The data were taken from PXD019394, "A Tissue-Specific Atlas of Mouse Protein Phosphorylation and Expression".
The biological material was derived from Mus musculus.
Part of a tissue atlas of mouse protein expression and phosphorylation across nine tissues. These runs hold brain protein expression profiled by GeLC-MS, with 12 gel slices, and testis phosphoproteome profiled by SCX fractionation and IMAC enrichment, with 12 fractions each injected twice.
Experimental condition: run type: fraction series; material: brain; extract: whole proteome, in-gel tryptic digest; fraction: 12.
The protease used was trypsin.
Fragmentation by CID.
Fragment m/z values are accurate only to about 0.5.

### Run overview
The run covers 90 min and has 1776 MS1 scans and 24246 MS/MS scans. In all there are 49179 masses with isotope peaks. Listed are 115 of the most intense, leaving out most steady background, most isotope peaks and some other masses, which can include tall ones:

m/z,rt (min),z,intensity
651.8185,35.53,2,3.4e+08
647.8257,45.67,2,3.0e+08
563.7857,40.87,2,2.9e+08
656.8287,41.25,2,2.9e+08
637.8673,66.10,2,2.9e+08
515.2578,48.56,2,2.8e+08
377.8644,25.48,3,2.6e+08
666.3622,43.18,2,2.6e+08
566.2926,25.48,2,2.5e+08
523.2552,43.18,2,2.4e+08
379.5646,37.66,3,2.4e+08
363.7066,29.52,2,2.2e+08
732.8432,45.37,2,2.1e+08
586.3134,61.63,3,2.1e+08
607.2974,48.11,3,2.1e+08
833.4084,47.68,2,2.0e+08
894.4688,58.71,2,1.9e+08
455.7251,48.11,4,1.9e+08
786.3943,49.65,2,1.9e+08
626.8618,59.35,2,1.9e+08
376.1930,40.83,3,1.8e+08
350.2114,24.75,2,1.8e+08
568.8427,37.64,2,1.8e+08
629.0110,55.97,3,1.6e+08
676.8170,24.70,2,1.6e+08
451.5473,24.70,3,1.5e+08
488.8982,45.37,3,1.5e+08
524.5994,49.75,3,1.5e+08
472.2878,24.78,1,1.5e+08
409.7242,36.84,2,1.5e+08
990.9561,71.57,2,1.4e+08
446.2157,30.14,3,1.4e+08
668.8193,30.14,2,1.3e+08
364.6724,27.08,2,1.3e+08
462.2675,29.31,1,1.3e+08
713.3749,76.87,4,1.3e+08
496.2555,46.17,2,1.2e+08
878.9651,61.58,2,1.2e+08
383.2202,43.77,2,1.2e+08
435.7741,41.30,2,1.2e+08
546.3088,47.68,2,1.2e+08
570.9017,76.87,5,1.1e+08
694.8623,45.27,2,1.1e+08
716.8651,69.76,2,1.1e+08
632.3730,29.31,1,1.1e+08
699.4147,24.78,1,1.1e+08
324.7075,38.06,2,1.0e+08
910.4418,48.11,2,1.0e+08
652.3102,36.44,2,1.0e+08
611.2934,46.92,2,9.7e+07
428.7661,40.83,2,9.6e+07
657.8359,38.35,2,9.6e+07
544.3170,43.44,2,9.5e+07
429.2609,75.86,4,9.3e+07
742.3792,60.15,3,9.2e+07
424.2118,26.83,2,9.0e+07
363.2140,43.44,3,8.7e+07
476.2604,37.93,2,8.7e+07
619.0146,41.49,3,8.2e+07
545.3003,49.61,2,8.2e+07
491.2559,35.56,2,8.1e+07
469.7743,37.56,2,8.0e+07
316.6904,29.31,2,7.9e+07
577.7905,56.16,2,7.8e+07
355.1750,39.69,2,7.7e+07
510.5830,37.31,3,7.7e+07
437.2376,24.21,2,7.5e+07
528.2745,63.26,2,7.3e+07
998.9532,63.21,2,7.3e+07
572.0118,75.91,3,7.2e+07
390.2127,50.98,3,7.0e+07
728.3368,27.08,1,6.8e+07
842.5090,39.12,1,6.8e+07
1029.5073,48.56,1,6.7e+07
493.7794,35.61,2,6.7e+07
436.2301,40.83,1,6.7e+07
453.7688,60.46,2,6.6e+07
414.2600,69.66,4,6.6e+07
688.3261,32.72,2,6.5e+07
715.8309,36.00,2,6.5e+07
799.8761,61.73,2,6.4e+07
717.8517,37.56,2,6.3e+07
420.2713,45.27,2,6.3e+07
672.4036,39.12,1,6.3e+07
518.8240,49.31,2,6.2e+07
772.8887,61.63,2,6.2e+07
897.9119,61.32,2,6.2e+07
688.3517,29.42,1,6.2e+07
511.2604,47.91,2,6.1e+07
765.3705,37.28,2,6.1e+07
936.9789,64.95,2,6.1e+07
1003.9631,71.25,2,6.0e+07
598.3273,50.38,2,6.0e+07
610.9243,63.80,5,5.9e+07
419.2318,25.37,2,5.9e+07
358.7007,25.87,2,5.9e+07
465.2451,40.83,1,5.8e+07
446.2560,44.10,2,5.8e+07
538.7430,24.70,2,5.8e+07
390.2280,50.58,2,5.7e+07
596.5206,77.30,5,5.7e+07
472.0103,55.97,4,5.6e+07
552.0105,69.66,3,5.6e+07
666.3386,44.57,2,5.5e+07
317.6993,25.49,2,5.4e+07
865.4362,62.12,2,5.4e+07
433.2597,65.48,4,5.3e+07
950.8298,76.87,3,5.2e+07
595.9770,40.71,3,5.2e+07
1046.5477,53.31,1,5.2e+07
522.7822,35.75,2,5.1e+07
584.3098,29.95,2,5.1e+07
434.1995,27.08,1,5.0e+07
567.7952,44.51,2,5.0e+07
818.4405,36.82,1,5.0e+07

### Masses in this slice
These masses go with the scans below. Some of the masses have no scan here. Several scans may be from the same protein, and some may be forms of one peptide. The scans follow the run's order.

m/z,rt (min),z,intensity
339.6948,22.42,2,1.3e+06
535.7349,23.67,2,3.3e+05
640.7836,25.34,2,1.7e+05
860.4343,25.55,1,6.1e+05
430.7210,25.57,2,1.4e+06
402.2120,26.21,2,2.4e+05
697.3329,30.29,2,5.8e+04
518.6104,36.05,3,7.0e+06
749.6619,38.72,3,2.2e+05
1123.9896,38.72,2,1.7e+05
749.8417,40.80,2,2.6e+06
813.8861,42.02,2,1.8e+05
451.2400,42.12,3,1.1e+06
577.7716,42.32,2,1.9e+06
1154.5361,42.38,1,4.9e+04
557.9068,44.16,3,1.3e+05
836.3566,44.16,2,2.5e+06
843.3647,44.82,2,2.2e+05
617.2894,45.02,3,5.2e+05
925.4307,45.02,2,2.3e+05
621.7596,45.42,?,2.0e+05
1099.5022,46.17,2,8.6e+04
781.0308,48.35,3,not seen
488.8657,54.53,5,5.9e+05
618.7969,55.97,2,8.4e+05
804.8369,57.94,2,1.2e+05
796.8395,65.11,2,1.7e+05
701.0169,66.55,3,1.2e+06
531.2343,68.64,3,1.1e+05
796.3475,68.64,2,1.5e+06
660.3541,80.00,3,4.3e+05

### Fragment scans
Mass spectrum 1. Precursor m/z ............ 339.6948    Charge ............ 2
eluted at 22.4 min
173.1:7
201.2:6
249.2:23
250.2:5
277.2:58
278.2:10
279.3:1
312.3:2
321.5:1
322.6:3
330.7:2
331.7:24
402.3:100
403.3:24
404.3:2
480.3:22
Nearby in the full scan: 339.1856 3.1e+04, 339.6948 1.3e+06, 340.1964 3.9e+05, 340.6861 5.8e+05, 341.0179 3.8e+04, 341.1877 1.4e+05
Ranked matches: unknown

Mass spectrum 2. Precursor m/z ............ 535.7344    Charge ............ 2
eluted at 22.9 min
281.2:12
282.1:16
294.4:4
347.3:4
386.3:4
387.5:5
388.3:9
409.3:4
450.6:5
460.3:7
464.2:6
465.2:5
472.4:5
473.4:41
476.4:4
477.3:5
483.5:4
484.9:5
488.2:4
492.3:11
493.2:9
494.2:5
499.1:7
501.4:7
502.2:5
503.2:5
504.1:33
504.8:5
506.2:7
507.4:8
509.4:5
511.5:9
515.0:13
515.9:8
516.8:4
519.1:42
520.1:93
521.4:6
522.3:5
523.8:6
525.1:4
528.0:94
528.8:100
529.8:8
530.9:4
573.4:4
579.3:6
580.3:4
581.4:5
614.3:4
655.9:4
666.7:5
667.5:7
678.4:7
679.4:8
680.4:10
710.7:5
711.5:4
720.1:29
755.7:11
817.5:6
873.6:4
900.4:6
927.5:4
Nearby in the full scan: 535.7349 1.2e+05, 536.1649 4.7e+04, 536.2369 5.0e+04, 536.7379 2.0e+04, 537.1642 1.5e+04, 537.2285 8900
Ranked matches: unassigned

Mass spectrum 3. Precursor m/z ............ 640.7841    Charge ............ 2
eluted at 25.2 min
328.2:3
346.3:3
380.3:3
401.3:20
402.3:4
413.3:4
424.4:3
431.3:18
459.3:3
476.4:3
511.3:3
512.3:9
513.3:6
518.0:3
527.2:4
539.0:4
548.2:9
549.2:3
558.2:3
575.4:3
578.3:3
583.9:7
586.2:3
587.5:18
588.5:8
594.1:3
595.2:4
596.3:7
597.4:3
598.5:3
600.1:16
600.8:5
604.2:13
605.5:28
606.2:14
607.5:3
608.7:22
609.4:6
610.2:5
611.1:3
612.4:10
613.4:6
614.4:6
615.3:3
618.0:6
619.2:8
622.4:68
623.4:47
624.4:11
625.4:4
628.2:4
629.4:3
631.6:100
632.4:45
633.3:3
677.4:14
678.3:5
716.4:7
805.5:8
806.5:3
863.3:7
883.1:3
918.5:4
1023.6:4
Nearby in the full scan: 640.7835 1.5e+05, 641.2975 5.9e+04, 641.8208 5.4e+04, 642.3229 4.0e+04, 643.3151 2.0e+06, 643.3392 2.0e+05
Ranked matches:
- QSM[+15.9949]LQEM[+15.9949]PER (confident, 99%)
Assigned peaks: 346.3 (b3-NH3), 401.3 (y3), 402.3 (y3 isotope), 459.3 (b4-NH3), 476.4 (b4), 548.2 (y4), 549.2 (y4 isotope), 604.2 (b5), 631.6 (precursor-H2O++), 677.4 (y5), 678.3 (y5 isotope), 716.4 (b6-NH3), 805.5 (y6), 806.5 (y6 isotope), 863.3 (b7-NH3), 918.5 (y7)

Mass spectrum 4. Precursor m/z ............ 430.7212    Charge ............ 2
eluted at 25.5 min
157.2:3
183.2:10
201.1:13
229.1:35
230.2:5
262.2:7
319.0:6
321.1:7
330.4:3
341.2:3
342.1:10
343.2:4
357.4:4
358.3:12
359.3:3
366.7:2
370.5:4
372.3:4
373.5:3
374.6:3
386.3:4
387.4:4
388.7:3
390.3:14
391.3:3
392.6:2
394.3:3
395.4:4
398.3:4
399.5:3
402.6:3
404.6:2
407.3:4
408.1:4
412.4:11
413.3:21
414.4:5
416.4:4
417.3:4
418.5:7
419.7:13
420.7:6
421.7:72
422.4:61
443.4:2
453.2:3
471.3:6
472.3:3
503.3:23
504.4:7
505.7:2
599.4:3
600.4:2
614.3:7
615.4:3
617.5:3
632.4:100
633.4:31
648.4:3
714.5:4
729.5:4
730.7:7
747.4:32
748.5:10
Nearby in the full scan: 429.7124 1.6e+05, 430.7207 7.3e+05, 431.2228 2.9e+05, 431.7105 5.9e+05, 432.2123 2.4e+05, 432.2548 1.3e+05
Ranked matches:
- LDELQDK (confident, 98%)
Assigned peaks: 201.1 (a2), 229.1 (b2), 262.2 (y2), 358.3 (b3), 359.3 (b3 isotope), 372.3 (y3-H2O), 390.3 (y3), 391.3 (y3 isotope), 421.7 (precursor-H2O++), 453.2 (b4-H2O), 471.3 (b4), 503.3 (y4), 504.4 (y4 isotope), 599.4 (b5), 614.3 (y5-H2O), 632.4 (y5), 633.4 (y5 isotope), 714.5 (b6), 747.4 (y6), 748.5 (y6 isotope)

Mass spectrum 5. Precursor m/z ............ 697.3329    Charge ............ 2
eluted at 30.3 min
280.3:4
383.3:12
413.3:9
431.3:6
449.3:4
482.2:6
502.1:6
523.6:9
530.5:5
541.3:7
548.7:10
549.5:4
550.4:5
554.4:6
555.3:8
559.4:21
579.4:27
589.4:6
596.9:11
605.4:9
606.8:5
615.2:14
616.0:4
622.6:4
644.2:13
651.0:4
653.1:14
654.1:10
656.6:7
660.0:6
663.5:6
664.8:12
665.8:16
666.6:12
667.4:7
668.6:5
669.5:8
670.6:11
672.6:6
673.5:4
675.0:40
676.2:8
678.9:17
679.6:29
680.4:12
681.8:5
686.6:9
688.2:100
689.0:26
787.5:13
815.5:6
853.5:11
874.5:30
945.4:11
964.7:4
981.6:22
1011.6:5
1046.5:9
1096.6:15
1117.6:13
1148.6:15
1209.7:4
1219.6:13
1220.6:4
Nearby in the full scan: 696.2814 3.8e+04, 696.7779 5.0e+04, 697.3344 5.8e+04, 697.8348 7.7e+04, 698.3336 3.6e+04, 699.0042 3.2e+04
Ranked matches:
- SPIDQC[+57.0215]NPVHAR (confident, 99%)
Assigned peaks: 280.3 (b3-H2O), 383.3 (y3), 413.3 (b4), 541.3 (b5), 548.7 (y9++), 579.4 (y5), 605.4 (y10++), 688.2 (precursor-H2O++), 815.5 (b7), 853.5 (y7), 981.6 (y8), 1011.6 (b9), 1096.6 (y9), 1148.6 (b10), 1209.7 (y10), 1219.6 (b11), 1220.6 (b11 isotope)

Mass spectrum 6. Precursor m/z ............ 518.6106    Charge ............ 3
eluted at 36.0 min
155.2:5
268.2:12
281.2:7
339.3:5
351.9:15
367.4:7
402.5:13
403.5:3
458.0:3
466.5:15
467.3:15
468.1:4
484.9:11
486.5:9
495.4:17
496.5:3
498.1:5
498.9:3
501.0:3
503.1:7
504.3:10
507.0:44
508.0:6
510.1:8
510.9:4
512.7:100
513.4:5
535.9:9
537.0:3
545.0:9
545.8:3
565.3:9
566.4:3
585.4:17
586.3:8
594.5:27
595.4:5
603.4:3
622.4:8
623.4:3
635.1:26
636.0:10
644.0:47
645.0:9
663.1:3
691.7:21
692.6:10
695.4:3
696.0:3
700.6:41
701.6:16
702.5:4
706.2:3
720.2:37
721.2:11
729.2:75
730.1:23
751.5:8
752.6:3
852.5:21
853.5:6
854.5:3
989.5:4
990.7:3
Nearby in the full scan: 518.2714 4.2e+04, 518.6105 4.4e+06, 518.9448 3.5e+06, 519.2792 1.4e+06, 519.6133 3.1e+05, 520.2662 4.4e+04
Ranked matches: unidentified

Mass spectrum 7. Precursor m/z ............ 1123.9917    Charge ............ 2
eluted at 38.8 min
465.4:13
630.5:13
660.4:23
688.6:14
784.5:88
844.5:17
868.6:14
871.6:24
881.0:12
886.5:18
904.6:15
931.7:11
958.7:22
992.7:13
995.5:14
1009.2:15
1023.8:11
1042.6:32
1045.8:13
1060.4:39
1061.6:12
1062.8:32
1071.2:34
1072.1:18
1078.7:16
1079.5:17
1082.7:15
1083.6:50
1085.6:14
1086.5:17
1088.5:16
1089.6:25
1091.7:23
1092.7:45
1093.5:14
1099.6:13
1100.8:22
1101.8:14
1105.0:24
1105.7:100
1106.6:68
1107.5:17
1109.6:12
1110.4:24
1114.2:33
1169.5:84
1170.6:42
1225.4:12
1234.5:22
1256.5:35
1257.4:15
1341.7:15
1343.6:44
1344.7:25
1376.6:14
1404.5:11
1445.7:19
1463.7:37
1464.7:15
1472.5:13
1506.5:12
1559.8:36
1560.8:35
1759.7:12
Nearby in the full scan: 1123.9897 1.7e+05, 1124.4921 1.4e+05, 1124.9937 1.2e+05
Ranked matches:
- SADVDSLSESSPNSSPGPC[+57.0215]PEK (confident, 99%)
Assigned peaks: 630.5 (y5), 660.4 (a7), 688.6 (b7), 784.5 (y7), 871.6 (y8), 886.5 (b9-H2O), 904.6 (b9), 958.7 (y9), 1060.4 (b11-H2O), 1061.6 (b11-H2O isotope), 1078.7 (b11), 1169.5 (y11), 1170.6 (y11 isotope), 1256.5 (y12), 1257.4 (y12 isotope), 1343.6 (y13), 1344.7 (y13 isotope), 1376.6 (b14), 1445.7 (b15-H2O), 1463.7 (b15), 1464.7 (b15 isotope), 1472.5 (y14), 1559.8 (y15), 1759.7 (y17)

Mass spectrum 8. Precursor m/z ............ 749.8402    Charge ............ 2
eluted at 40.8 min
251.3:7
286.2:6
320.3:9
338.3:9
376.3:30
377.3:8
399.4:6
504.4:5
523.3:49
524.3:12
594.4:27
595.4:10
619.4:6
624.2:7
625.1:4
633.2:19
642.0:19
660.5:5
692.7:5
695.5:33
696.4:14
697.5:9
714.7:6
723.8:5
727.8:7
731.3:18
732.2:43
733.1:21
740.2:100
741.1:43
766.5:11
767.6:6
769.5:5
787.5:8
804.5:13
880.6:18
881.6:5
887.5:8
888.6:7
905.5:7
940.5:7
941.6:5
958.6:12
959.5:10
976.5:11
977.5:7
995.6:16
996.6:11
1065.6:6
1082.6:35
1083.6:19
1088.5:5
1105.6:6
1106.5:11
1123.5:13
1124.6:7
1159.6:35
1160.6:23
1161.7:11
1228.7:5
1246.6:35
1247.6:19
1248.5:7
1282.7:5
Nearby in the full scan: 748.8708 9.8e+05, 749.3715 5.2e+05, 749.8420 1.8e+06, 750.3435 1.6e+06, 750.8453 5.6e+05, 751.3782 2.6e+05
Ranked matches:
- SESLSDNATAFSNR (confident, 99%)
Assigned peaks: 286.2 (b3-H2O), 376.3 (y3), 377.3 (y3 isotope), 504.4 (b5), 523.3 (y4), 524.3 (y4 isotope), 594.4 (y5), 595.4 (y5 isotope), 619.4 (b6), 642.0 (y12++), 695.5 (y6), 696.4 (y6 isotope), 766.5 (y7), 767.6 (y7 isotope), 787.5 (b8-NH3), 804.5 (b8), 880.6 (y8), 881.6 (y8 isotope), 887.5 (b9-H2O), 905.5 (b9), 958.6 (b10-H2O), 976.5 (b10), 995.6 (y9), 996.6 (y9 isotope), 1065.6 (y10-NH3), 1082.6 (y10), 1083.6 (y10 isotope), 1105.6 (b11-H2O), 1106.5 (b11-NH3), 1123.5 (b11), 1124.6 (b11 isotope), 1282.7 (y12)

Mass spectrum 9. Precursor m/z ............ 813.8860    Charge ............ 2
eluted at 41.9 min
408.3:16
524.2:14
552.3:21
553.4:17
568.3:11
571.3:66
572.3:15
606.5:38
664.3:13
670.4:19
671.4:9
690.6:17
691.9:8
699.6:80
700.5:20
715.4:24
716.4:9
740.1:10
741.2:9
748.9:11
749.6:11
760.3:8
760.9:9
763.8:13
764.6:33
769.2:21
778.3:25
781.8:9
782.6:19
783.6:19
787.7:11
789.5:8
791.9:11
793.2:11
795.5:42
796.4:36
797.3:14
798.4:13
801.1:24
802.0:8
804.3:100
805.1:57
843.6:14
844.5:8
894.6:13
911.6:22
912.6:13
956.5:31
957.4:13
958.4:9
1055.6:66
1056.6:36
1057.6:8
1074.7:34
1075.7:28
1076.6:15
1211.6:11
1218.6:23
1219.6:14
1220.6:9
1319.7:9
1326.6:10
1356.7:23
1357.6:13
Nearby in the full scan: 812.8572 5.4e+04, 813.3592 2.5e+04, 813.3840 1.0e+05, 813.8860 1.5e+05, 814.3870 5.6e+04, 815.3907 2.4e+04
Ranked matches:
- VEADHYQLVYTC[+57.0215]K as its M+1 isotope (confident, 99%)
Assigned peaks: 408.3 (y3), 524.2 (a5), 552.3 (b5), 571.3 (y4), 572.3 (y4 isotope), 606.5 (y9++), 670.4 (y5), 671.4 (y5 isotope), 699.6 (y11++), 715.4 (b6), 716.4 (b6 isotope), 804.3 (precursor-H2O++), 911.6 (y7), 912.6 (y7 isotope), 956.5 (b8), 957.4 (b8 isotope), 1055.6 (b9), 1056.6 (b9 isotope), 1074.7 (y8), 1075.7 (y8 isotope), 1211.6 (y9), 1218.6 (b10), 1219.6 (b10 isotope), 1319.7 (b11), 1326.6 (y10)

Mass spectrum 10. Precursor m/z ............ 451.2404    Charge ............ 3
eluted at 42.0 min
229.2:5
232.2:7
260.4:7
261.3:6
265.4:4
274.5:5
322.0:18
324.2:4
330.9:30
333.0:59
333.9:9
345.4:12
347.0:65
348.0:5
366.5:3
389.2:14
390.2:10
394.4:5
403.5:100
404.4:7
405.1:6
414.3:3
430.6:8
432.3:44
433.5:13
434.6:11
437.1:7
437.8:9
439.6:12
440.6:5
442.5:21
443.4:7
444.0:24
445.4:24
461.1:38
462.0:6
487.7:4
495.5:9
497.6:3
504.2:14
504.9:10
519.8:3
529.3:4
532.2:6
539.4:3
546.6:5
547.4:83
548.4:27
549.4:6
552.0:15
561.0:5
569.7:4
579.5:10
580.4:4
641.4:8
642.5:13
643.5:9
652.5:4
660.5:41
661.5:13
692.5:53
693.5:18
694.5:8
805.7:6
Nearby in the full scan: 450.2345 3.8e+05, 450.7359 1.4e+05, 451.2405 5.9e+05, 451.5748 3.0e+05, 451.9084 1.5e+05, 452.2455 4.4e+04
Ranked matches: unidentified

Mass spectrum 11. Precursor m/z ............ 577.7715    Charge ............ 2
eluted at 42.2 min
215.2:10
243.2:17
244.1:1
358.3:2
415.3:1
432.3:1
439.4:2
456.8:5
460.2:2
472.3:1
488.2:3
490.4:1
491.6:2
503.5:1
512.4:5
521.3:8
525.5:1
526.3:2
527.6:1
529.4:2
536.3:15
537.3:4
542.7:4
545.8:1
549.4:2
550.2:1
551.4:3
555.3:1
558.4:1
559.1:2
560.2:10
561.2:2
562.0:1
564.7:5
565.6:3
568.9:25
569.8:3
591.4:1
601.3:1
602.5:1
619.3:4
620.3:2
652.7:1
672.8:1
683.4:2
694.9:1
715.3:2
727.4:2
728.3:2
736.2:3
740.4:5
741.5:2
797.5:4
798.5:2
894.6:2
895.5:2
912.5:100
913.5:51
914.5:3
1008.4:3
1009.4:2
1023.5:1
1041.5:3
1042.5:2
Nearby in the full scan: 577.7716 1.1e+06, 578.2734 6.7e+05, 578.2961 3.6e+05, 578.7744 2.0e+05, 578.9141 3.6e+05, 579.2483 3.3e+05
Ranked matches:
- LEN[+0.9840]GGFPYEK (confident, 99%)
Assigned peaks: 215.2 (a2), 243.2 (b2), 358.3 (b3), 456.8 (y8++), 521.3 (y9++), 536.3 (y4), 537.3 (y4 isotope), 568.9 (precursor-H2O++), 619.3 (b6), 683.4 (y5), 740.4 (y6), 741.5 (y6 isotope), 797.5 (y7), 798.5 (y7 isotope), 912.5 (y8), 913.5 (y8 isotope), 1008.4 (b9), 1041.5 (y9), 1042.5 (y9 isotope)

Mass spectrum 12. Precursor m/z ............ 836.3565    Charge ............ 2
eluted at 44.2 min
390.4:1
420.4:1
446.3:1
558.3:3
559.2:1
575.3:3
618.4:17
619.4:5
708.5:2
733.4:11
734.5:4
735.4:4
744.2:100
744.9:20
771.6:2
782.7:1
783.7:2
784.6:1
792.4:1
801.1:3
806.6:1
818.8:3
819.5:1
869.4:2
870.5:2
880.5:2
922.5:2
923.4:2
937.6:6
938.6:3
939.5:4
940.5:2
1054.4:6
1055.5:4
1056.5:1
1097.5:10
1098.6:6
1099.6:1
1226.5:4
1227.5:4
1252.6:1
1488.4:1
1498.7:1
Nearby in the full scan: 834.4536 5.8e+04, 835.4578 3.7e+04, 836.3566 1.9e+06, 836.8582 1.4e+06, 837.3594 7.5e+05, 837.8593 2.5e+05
Ranked matches:
- ANPYEC[+57.0215]GFDPTSSAR (confident, 99%)
Assigned peaks: 446.3 (b4), 558.3 (b5-NH3), 559.2 (b5-NH3 isotope), 575.3 (b5), 618.4 (y6), 619.4 (y6 isotope), 733.4 (y7), 734.5 (y7 isotope), 735.4 (b6), 744.2 (y13++), 792.4 (b7), 801.1 (y14++), 937.6 (y9), 938.6 (y9 isotope), 939.5 (b8), 940.5 (b8 isotope), 1054.4 (b9), 1055.5 (b9 isotope), 1097.5 (y10), 1098.6 (y10 isotope), 1226.5 (y11), 1227.5 (y11 isotope), 1252.6 (b11)

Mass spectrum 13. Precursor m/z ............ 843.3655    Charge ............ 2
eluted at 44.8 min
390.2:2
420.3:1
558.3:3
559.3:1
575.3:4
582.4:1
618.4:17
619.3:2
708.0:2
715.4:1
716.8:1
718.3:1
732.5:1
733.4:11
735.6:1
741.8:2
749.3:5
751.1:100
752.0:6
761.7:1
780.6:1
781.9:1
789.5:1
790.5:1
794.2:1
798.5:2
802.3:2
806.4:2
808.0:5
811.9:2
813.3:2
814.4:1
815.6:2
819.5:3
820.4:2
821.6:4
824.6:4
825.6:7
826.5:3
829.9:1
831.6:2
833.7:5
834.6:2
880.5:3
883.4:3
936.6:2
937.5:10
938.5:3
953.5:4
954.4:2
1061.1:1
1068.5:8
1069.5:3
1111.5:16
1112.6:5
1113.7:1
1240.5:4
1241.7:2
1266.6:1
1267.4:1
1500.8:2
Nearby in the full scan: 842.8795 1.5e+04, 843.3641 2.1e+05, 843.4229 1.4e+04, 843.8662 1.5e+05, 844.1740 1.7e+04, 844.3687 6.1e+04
Against scan 12, this peptide measures about 14.02 Da heavier. The peaks in common include that scan's b5, y6, y7 and y9. Moved by the same mass: scan 12's b6 to 749.3, b7 to 806.4, b8 to 953.5, b9 to 1068.5, b11 to 1266.6.
Ranked matches:
- ANPYEC[+71.0371]GFDPTSSAR (probable, 90%)
Assigned peaks: 558.3 (b5-NH3), 559.3 (b5-NH3 isotope), 575.3 (b5), 618.4 (y6), 619.3 (y6 isotope), 733.4 (y7), 749.3 (b6), 751.1 (y13++), 806.4 (b7), 808.0 (y14++), 880.5 (y8), 937.5 (y9), 938.5 (y9 isotope), 953.5 (b8), 954.4 (b8 isotope), 1068.5 (b9), 1069.5 (b9 isotope), 1111.5 (y10), 1112.6 (y10 isotope), 1240.5 (y11), 1241.7 (y11 isotope), 1266.6 (b11), 1267.4 (b11 isotope), 1500.8 (y13)

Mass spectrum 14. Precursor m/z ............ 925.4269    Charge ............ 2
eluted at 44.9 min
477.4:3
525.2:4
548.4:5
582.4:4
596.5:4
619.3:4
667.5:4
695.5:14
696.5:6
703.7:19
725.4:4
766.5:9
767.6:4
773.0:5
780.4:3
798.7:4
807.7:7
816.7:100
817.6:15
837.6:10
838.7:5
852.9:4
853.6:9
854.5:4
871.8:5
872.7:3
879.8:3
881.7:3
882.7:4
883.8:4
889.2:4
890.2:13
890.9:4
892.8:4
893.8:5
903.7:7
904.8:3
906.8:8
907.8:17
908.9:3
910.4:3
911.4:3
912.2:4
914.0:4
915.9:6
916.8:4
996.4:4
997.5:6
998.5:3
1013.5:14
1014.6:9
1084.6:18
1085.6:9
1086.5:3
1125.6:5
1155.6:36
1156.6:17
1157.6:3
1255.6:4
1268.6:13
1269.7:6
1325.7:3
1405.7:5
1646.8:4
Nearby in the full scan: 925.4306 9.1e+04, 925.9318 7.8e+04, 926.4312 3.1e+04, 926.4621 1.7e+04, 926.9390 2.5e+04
Ranked matches:
- AFPEHLAAC[+57.0215]GAEASAYGK (confident, 99%)
Assigned peaks: 582.4 (b5), 596.5 (y6), 667.5 (a6), 695.5 (b6), 696.5 (b6 isotope), 703.7 (y14++), 725.4 (y7), 766.5 (b7), 767.6 (b7 isotope), 816.7 (y16++), 837.6 (b8), 838.7 (b8 isotope), 853.6 (y9), 854.5 (y9 isotope), 890.2 (y17++), 996.4 (y10-NH3), 997.5 (b9), 998.5 (b9 isotope), 1013.5 (y10), 1014.6 (y10 isotope), 1084.6 (y11), 1085.6 (y11 isotope), 1125.6 (b11), 1155.6 (y12), 1156.6 (y12 isotope), 1268.6 (y13), 1269.7 (y13 isotope), 1325.7 (b13), 1405.7 (y14), 1646.8 (b16)

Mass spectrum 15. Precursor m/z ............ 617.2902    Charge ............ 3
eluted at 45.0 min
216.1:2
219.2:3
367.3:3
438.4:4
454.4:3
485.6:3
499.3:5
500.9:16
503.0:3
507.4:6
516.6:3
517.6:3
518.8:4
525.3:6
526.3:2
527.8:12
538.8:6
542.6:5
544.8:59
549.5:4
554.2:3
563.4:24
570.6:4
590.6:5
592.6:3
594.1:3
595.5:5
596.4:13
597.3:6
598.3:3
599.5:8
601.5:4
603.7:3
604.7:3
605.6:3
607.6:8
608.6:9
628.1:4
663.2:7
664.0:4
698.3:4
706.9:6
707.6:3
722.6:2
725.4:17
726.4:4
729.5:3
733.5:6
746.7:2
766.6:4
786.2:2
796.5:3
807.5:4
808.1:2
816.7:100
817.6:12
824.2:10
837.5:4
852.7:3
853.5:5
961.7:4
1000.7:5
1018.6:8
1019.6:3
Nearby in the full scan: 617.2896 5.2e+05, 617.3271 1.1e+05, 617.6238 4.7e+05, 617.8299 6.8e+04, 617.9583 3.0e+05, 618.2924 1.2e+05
Same neutral mass as scan 14, in a different charge state and at about the same time. Recurring here: that scan's b7, b8, y6, y7, y9 and y16++.
Ranked matches:
- AFPEHLAAC[+57.0215]GAEASAYGK (confident, 99%)
Assigned peaks: 219.2 (b2), 367.3 (y3), 438.4 (y4), 525.3 (y5), 526.3 (y5 isotope), 527.8 (b10++), 544.8 (y16+++), 563.4 (b11++), 596.4 (y6), 597.3 (y6 isotope), 706.9 (b14++), 725.4 (y7), 726.4 (y7 isotope), 766.6 (b7), 796.5 (y8), 816.7 (y16++), 824.2 (b16++), 837.5 (b8), 853.5 (y9)

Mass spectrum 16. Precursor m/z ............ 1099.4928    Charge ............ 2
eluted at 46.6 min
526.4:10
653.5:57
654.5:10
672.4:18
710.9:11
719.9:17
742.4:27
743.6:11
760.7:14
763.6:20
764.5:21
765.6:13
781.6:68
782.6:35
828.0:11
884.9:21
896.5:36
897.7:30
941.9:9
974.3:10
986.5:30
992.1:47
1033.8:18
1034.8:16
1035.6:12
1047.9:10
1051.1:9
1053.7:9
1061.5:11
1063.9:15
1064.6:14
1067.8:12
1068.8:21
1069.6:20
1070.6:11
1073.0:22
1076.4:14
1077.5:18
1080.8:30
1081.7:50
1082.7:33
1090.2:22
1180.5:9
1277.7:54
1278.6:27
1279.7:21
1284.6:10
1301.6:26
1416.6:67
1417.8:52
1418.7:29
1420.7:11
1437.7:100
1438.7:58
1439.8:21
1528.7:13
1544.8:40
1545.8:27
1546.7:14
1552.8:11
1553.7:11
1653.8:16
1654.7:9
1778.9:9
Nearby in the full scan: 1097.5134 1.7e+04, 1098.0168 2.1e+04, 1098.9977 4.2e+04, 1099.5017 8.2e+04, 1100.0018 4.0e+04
Ranked matches:
- SQTNLTDC[+57.0215]PFHDQ[+0.9840]PHLMR (probable, 85%)
- something else (unlikely, 15%)
Assigned peaks: 526.4 (b5-H2O), 653.5 (y5), 654.5 (y5 isotope), 719.9 (y11++), 742.4 (b7-H2O), 743.6 (b7-H2O isotope), 760.7 (b7), 764.5 (y6-H2O), 765.6 (y6-H2O isotope), 828.0 (y13++), 941.9 (y15++), 992.1 (y16++), 1284.6 (b11-NH3), 1301.6 (b11), 1416.6 (b12), 1417.8 (b12 isotope), 1420.7 (y11-H2O), 1438.7 (y11), 1439.8 (y11 isotope), 1528.7 (b13-NH3)

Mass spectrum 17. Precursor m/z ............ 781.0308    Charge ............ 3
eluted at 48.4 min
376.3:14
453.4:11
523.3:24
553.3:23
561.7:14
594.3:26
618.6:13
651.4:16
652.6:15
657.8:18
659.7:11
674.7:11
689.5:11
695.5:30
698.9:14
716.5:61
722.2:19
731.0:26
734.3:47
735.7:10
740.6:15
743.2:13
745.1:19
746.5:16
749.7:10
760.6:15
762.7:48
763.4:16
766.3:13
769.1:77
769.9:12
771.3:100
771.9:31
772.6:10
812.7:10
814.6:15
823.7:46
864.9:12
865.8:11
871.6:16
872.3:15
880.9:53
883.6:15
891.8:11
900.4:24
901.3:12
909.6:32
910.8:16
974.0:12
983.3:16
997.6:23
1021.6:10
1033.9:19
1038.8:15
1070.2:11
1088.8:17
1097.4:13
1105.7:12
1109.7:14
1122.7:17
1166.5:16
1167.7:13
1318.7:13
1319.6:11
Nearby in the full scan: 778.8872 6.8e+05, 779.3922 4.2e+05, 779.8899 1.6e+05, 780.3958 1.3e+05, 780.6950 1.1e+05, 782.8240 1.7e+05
Against scan 8, this peptide measures about 842.40 Da heavier. The peaks in common include that scan's y3, y4, y5, y6 and y7.
Ranked matches:
- LDELQDKSESLSDN[+0.9840]ATAFSNR (likely, 80%)
- something else (unlikely, 20%)
Assigned peaks: 376.3 (y3), 523.3 (y4), 594.3 (y5), 695.5 (y6), 731.0 (b13++), 766.3 (y7), 814.6 (y15++), 823.7 (b15++), 909.6 (b17++)

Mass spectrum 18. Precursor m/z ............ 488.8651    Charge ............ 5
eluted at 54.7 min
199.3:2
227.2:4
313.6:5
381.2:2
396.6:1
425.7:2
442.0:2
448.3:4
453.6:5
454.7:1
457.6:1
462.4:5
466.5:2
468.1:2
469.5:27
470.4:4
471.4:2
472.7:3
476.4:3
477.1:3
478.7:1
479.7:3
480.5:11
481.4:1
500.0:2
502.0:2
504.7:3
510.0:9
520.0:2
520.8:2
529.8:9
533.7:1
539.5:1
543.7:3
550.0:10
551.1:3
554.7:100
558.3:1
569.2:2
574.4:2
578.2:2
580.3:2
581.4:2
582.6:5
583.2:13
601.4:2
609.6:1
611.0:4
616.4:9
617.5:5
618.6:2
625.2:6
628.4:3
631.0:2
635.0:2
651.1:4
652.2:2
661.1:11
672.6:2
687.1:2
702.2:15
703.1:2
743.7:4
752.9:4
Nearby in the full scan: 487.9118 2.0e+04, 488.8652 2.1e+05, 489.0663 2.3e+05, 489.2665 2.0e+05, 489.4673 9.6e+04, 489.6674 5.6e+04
Ranked matches: unassigned

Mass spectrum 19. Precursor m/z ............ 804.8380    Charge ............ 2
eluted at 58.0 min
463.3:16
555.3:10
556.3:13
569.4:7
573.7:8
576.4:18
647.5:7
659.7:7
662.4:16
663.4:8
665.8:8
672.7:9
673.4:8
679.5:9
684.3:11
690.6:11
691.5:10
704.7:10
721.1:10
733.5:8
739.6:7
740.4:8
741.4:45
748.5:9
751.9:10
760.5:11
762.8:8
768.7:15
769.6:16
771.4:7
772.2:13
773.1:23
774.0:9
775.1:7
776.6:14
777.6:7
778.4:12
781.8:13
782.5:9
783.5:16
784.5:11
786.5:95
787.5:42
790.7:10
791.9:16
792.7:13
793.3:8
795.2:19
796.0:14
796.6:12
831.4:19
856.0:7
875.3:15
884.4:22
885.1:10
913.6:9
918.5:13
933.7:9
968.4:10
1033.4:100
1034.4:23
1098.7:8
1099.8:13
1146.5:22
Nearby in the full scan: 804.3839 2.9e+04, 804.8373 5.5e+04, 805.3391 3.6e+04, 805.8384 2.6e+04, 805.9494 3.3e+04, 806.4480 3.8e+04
Ranked matches:
- ISDFLN[+0.9840]SFDM[+15.9949]SC[+57.0215]R (confident, 99%)
Assigned peaks: 463.3 (b4), 569.4 (y4), 576.4 (b5), 647.5 (y10++), 673.4 (b6-H2O), 684.3 (y5), 748.5 (y12++), 760.5 (b7-H2O), 778.4 (b7), 796.0 (precursor-H2O++), 831.4 (y6), 918.5 (y7), 1033.4 (y8), 1034.4 (y8 isotope), 1146.5 (y9)

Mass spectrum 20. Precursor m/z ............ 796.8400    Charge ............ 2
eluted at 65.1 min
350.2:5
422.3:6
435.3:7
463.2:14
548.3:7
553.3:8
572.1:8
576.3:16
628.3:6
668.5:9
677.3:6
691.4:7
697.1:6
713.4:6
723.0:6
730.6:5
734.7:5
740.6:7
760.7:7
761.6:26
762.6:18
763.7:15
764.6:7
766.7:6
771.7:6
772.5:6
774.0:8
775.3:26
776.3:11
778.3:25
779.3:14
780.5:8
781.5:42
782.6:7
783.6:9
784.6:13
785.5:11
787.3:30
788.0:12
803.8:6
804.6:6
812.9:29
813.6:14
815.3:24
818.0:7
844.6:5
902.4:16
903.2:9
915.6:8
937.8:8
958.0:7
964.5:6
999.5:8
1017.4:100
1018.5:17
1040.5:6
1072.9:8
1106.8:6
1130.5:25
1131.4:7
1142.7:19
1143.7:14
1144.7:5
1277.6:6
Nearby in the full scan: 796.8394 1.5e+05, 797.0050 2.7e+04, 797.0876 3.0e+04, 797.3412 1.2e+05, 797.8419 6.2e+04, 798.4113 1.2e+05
Relative to scan 19, the neutral mass is about 16.00 Da lighter. Recurring here: that scan's b4, b5 and b7. Shifted by that mass: that scan's y4 to 553.3, y6 to 815.3, y7 to 902.4, y8 to 1017.4, y9 to 1130.5.
Ranked matches:
- ISDFLN[+0.9840]SFDMSC[+57.0215]R (confident, 99%)
Assigned peaks: 422.3 (y3), 435.3 (a4), 463.2 (b4), 548.3 (a5), 553.3 (y4), 576.3 (b5), 691.4 (b6), 778.3 (b7), 779.3 (b7 isotope), 788.0 (precursor-H2O++), 815.3 (y6), 902.4 (y7), 903.2 (y7 isotope), 1017.4 (y8), 1018.5 (y8 isotope), 1040.5 (b9), 1130.5 (y9), 1131.4 (y9 isotope), 1277.6 (y10)

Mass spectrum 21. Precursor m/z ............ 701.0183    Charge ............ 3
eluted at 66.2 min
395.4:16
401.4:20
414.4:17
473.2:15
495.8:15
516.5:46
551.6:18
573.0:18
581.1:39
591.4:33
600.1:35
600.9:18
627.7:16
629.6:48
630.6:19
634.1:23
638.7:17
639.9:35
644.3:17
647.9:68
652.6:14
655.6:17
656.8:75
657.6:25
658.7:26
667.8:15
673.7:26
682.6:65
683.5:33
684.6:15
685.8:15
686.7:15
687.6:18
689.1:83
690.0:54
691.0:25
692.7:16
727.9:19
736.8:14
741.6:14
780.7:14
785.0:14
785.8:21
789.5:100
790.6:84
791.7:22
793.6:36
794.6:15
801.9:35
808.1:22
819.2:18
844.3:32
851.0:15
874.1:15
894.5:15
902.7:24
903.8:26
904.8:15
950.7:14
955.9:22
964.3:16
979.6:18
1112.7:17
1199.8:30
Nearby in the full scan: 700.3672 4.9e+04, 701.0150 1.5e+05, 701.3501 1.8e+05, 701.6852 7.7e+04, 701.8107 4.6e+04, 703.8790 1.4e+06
Ranked matches:
- VTPGELQKQSMLQEMPER (unlikely, 35%)
- something else (likely, 65%)
Assigned peaks: 395.4 (y6++), 401.4 (y3), 591.4 (b11-H2O++), 656.8 (b12++), 689.1 (y11++), 785.8 (b14++), 789.5 (y6), 851.0 (b15++), 874.1 (y14++), 902.7 (y7 or y15++), 964.3 (b17++), 1199.8 (b11)

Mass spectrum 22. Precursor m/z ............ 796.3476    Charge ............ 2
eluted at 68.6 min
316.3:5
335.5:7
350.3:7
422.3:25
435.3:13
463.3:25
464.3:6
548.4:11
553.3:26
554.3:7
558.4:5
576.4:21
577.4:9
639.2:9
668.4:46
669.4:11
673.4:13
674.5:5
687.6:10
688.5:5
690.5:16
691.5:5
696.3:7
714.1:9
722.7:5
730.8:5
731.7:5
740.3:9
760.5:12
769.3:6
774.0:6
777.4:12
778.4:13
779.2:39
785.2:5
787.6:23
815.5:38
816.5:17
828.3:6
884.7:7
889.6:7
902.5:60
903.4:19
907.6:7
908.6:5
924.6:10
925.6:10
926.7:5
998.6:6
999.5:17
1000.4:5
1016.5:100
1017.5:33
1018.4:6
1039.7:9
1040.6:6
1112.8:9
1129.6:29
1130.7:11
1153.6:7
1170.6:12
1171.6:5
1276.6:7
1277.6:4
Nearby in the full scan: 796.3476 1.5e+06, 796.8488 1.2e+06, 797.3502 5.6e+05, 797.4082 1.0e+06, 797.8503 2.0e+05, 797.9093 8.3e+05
Against scan 20, this peptide measures about 0.98 Da lighter. Recurring here: that scan's b4, b5, y3, y4, y6 and y7.
Ranked matches:
- ISDFLNSFDMSC[+57.0215]R (confident, 99%)
Assigned peaks: 316.3 (b3), 422.3 (y3), 435.3 (a4), 463.3 (b4), 464.3 (b4 isotope), 548.4 (a5), 553.3 (y4), 554.3 (y4 isotope), 558.4 (b5-H2O), 576.4 (b5), 577.4 (b5 isotope), 639.2 (y10++), 668.4 (y5), 669.4 (y5 isotope), 673.4 (b6-NH3), 674.5 (b6-NH3 isotope), 690.5 (b6), 691.5 (b6 isotope), 696.3 (y11++), 760.5 (b7-NH3), 777.4 (b7), 787.6 (precursor-H2O++), 815.5 (y6), 816.5 (y6 isotope), 902.5 (y7), 903.4 (y7 isotope), 907.6 (b8-NH3), 908.6 (b8-NH3 isotope), 924.6 (b8), 998.6 (y8-H2O), 999.5 (y8-NH3), 1000.4 (y8-NH3 isotope), 1016.5 (y8), 1017.5 (y8 isotope), 1039.7 (b9), 1040.6 (b9 isotope), 1129.6 (y9), 1130.7 (y9 isotope), 1153.6 (b10-NH3), 1170.6 (b10), 1171.6 (b10 isotope), 1276.6 (y10), 1277.6 (y10 isotope)

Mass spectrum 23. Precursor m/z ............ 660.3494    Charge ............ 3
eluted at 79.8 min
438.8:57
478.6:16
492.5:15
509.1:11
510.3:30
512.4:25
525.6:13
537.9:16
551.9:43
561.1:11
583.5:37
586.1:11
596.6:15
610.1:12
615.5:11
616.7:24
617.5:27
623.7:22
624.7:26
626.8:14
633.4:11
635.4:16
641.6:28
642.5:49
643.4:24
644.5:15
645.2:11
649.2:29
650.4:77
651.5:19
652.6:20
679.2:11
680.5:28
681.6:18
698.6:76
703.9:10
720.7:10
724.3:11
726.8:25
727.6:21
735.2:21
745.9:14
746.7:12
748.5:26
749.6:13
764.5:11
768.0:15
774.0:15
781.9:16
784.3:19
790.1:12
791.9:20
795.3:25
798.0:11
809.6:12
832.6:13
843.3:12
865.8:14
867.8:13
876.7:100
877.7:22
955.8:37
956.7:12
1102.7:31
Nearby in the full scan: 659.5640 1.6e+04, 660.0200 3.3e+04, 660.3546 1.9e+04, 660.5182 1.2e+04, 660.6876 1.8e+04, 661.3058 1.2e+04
Ranked matches:
- IINELPQFFPVGLPQHE as its M+1 isotope (unlikely, 35%)
- IINELPQ[+0.9840]FFPVGLPQHE (unlikely, 20%)
- IIN[+0.9840]ELPQFFPVGLPQHE (unlikely, 20%)
- something else (unlikely, 25%)
Assigned peaks (first sequence): 438.8 (y8++), 478.6 (b8++), 510.3 (y4), 512.4 (y9++), 551.9 (b9++), 583.5 (b5), 586.1 (y10++), 680.5 (y6 or b6), 698.6 (y12++), 735.2 (b13++), 876.7 (y15++ or y8), 955.8 (b8), 956.7 (b8 isotope), 1102.7 (b9)

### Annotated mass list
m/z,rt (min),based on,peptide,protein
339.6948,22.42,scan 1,unlabelled,-
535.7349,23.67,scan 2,unlabelled,-
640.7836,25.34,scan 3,QSM[+15.9949]LQEM[+15.9949]PER,Uqcc3
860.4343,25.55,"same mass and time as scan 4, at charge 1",LDELQDK,Vamp4 (or a close relative)
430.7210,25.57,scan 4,LDELQDK,Vamp4 (or a close relative)
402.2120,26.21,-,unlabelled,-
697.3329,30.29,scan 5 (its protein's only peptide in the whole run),SPIDQC[+57.0215]NPVHAR,Cnih3 (rests on one peptide)
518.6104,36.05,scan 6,unlabelled,-
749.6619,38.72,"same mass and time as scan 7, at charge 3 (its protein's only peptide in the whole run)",SADVDSLSESSPNSSPGPC[+57.0215]PEK,Enho (rests on one peptide)
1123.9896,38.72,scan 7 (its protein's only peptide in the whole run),SADVDSLSESSPNSSPGPC[+57.0215]PEK,Enho (rests on one peptide)
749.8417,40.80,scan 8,SESLSDNATAFSNR,Vamp4
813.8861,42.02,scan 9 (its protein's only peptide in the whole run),VEADHYQLVYTC[+57.0215]K as its M+1 isotope,Dnlz (rests on one peptide)
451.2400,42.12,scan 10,unlabelled,-
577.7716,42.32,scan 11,LEN[+0.9840]GGFPYEK,Mien1
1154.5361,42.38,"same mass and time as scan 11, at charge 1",LEN[+0.9840]GGFPYEK,Mien1
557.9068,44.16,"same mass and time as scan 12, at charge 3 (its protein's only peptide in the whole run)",ANPYEC[+57.0215]GFDPTSSAR,mt-Nd3 (rests on one peptide)
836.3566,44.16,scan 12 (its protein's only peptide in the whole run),ANPYEC[+57.0215]GFDPTSSAR,mt-Nd3 (rests on one peptide)
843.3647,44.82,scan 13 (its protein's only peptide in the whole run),ANPYEC[+71.0371]GFDPTSSAR,mt-Nd3 (rests on one peptide)
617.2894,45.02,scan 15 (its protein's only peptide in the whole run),AFPEHLAAC[+57.0215]GAEASAYGK,Ndufaf8 (rests on one peptide)
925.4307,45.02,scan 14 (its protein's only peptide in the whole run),AFPEHLAAC[+57.0215]GAEASAYGK,Ndufaf8 (rests on one peptide)
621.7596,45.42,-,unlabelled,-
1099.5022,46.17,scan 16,SQTNLTDC[+57.0215]PFHDQ[+0.9840]PHLMR,Cst3
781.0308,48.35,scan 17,LDELQDKSESLSDN[+0.9840]ATAFSNR (uncertain),"Vamp4, if the peptide is right"
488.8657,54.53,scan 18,unlabelled,-
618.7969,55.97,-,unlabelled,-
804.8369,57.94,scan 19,ISDFLN[+0.9840]SFDM[+15.9949]SC[+57.0215]R,Brk1
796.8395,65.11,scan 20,ISDFLN[+0.9840]SFDMSC[+57.0215]R,Brk1
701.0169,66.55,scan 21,VTPGELQKQSMLQEMPER (only a guess),"Uqcc3, if the peptide is right"
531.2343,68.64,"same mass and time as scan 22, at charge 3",ISDFLNSFDMSC[+57.0215]R,Brk1
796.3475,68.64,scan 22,ISDFLNSFDMSC[+57.0215]R,Brk1
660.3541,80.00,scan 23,IINELPQFFPVGLPQHE as its M+1 isotope (only a guess),"Rpa3, if the peptide is right"

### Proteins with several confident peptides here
- Scans 4 and 8: 2 peptides of Vesicle-associated membrane protein 4 (Vamp4, O70480). These scans cover residues 81-101 of its 141 residues. 1 of the peptides could also come from a close relative. Scan 17 may belong here too.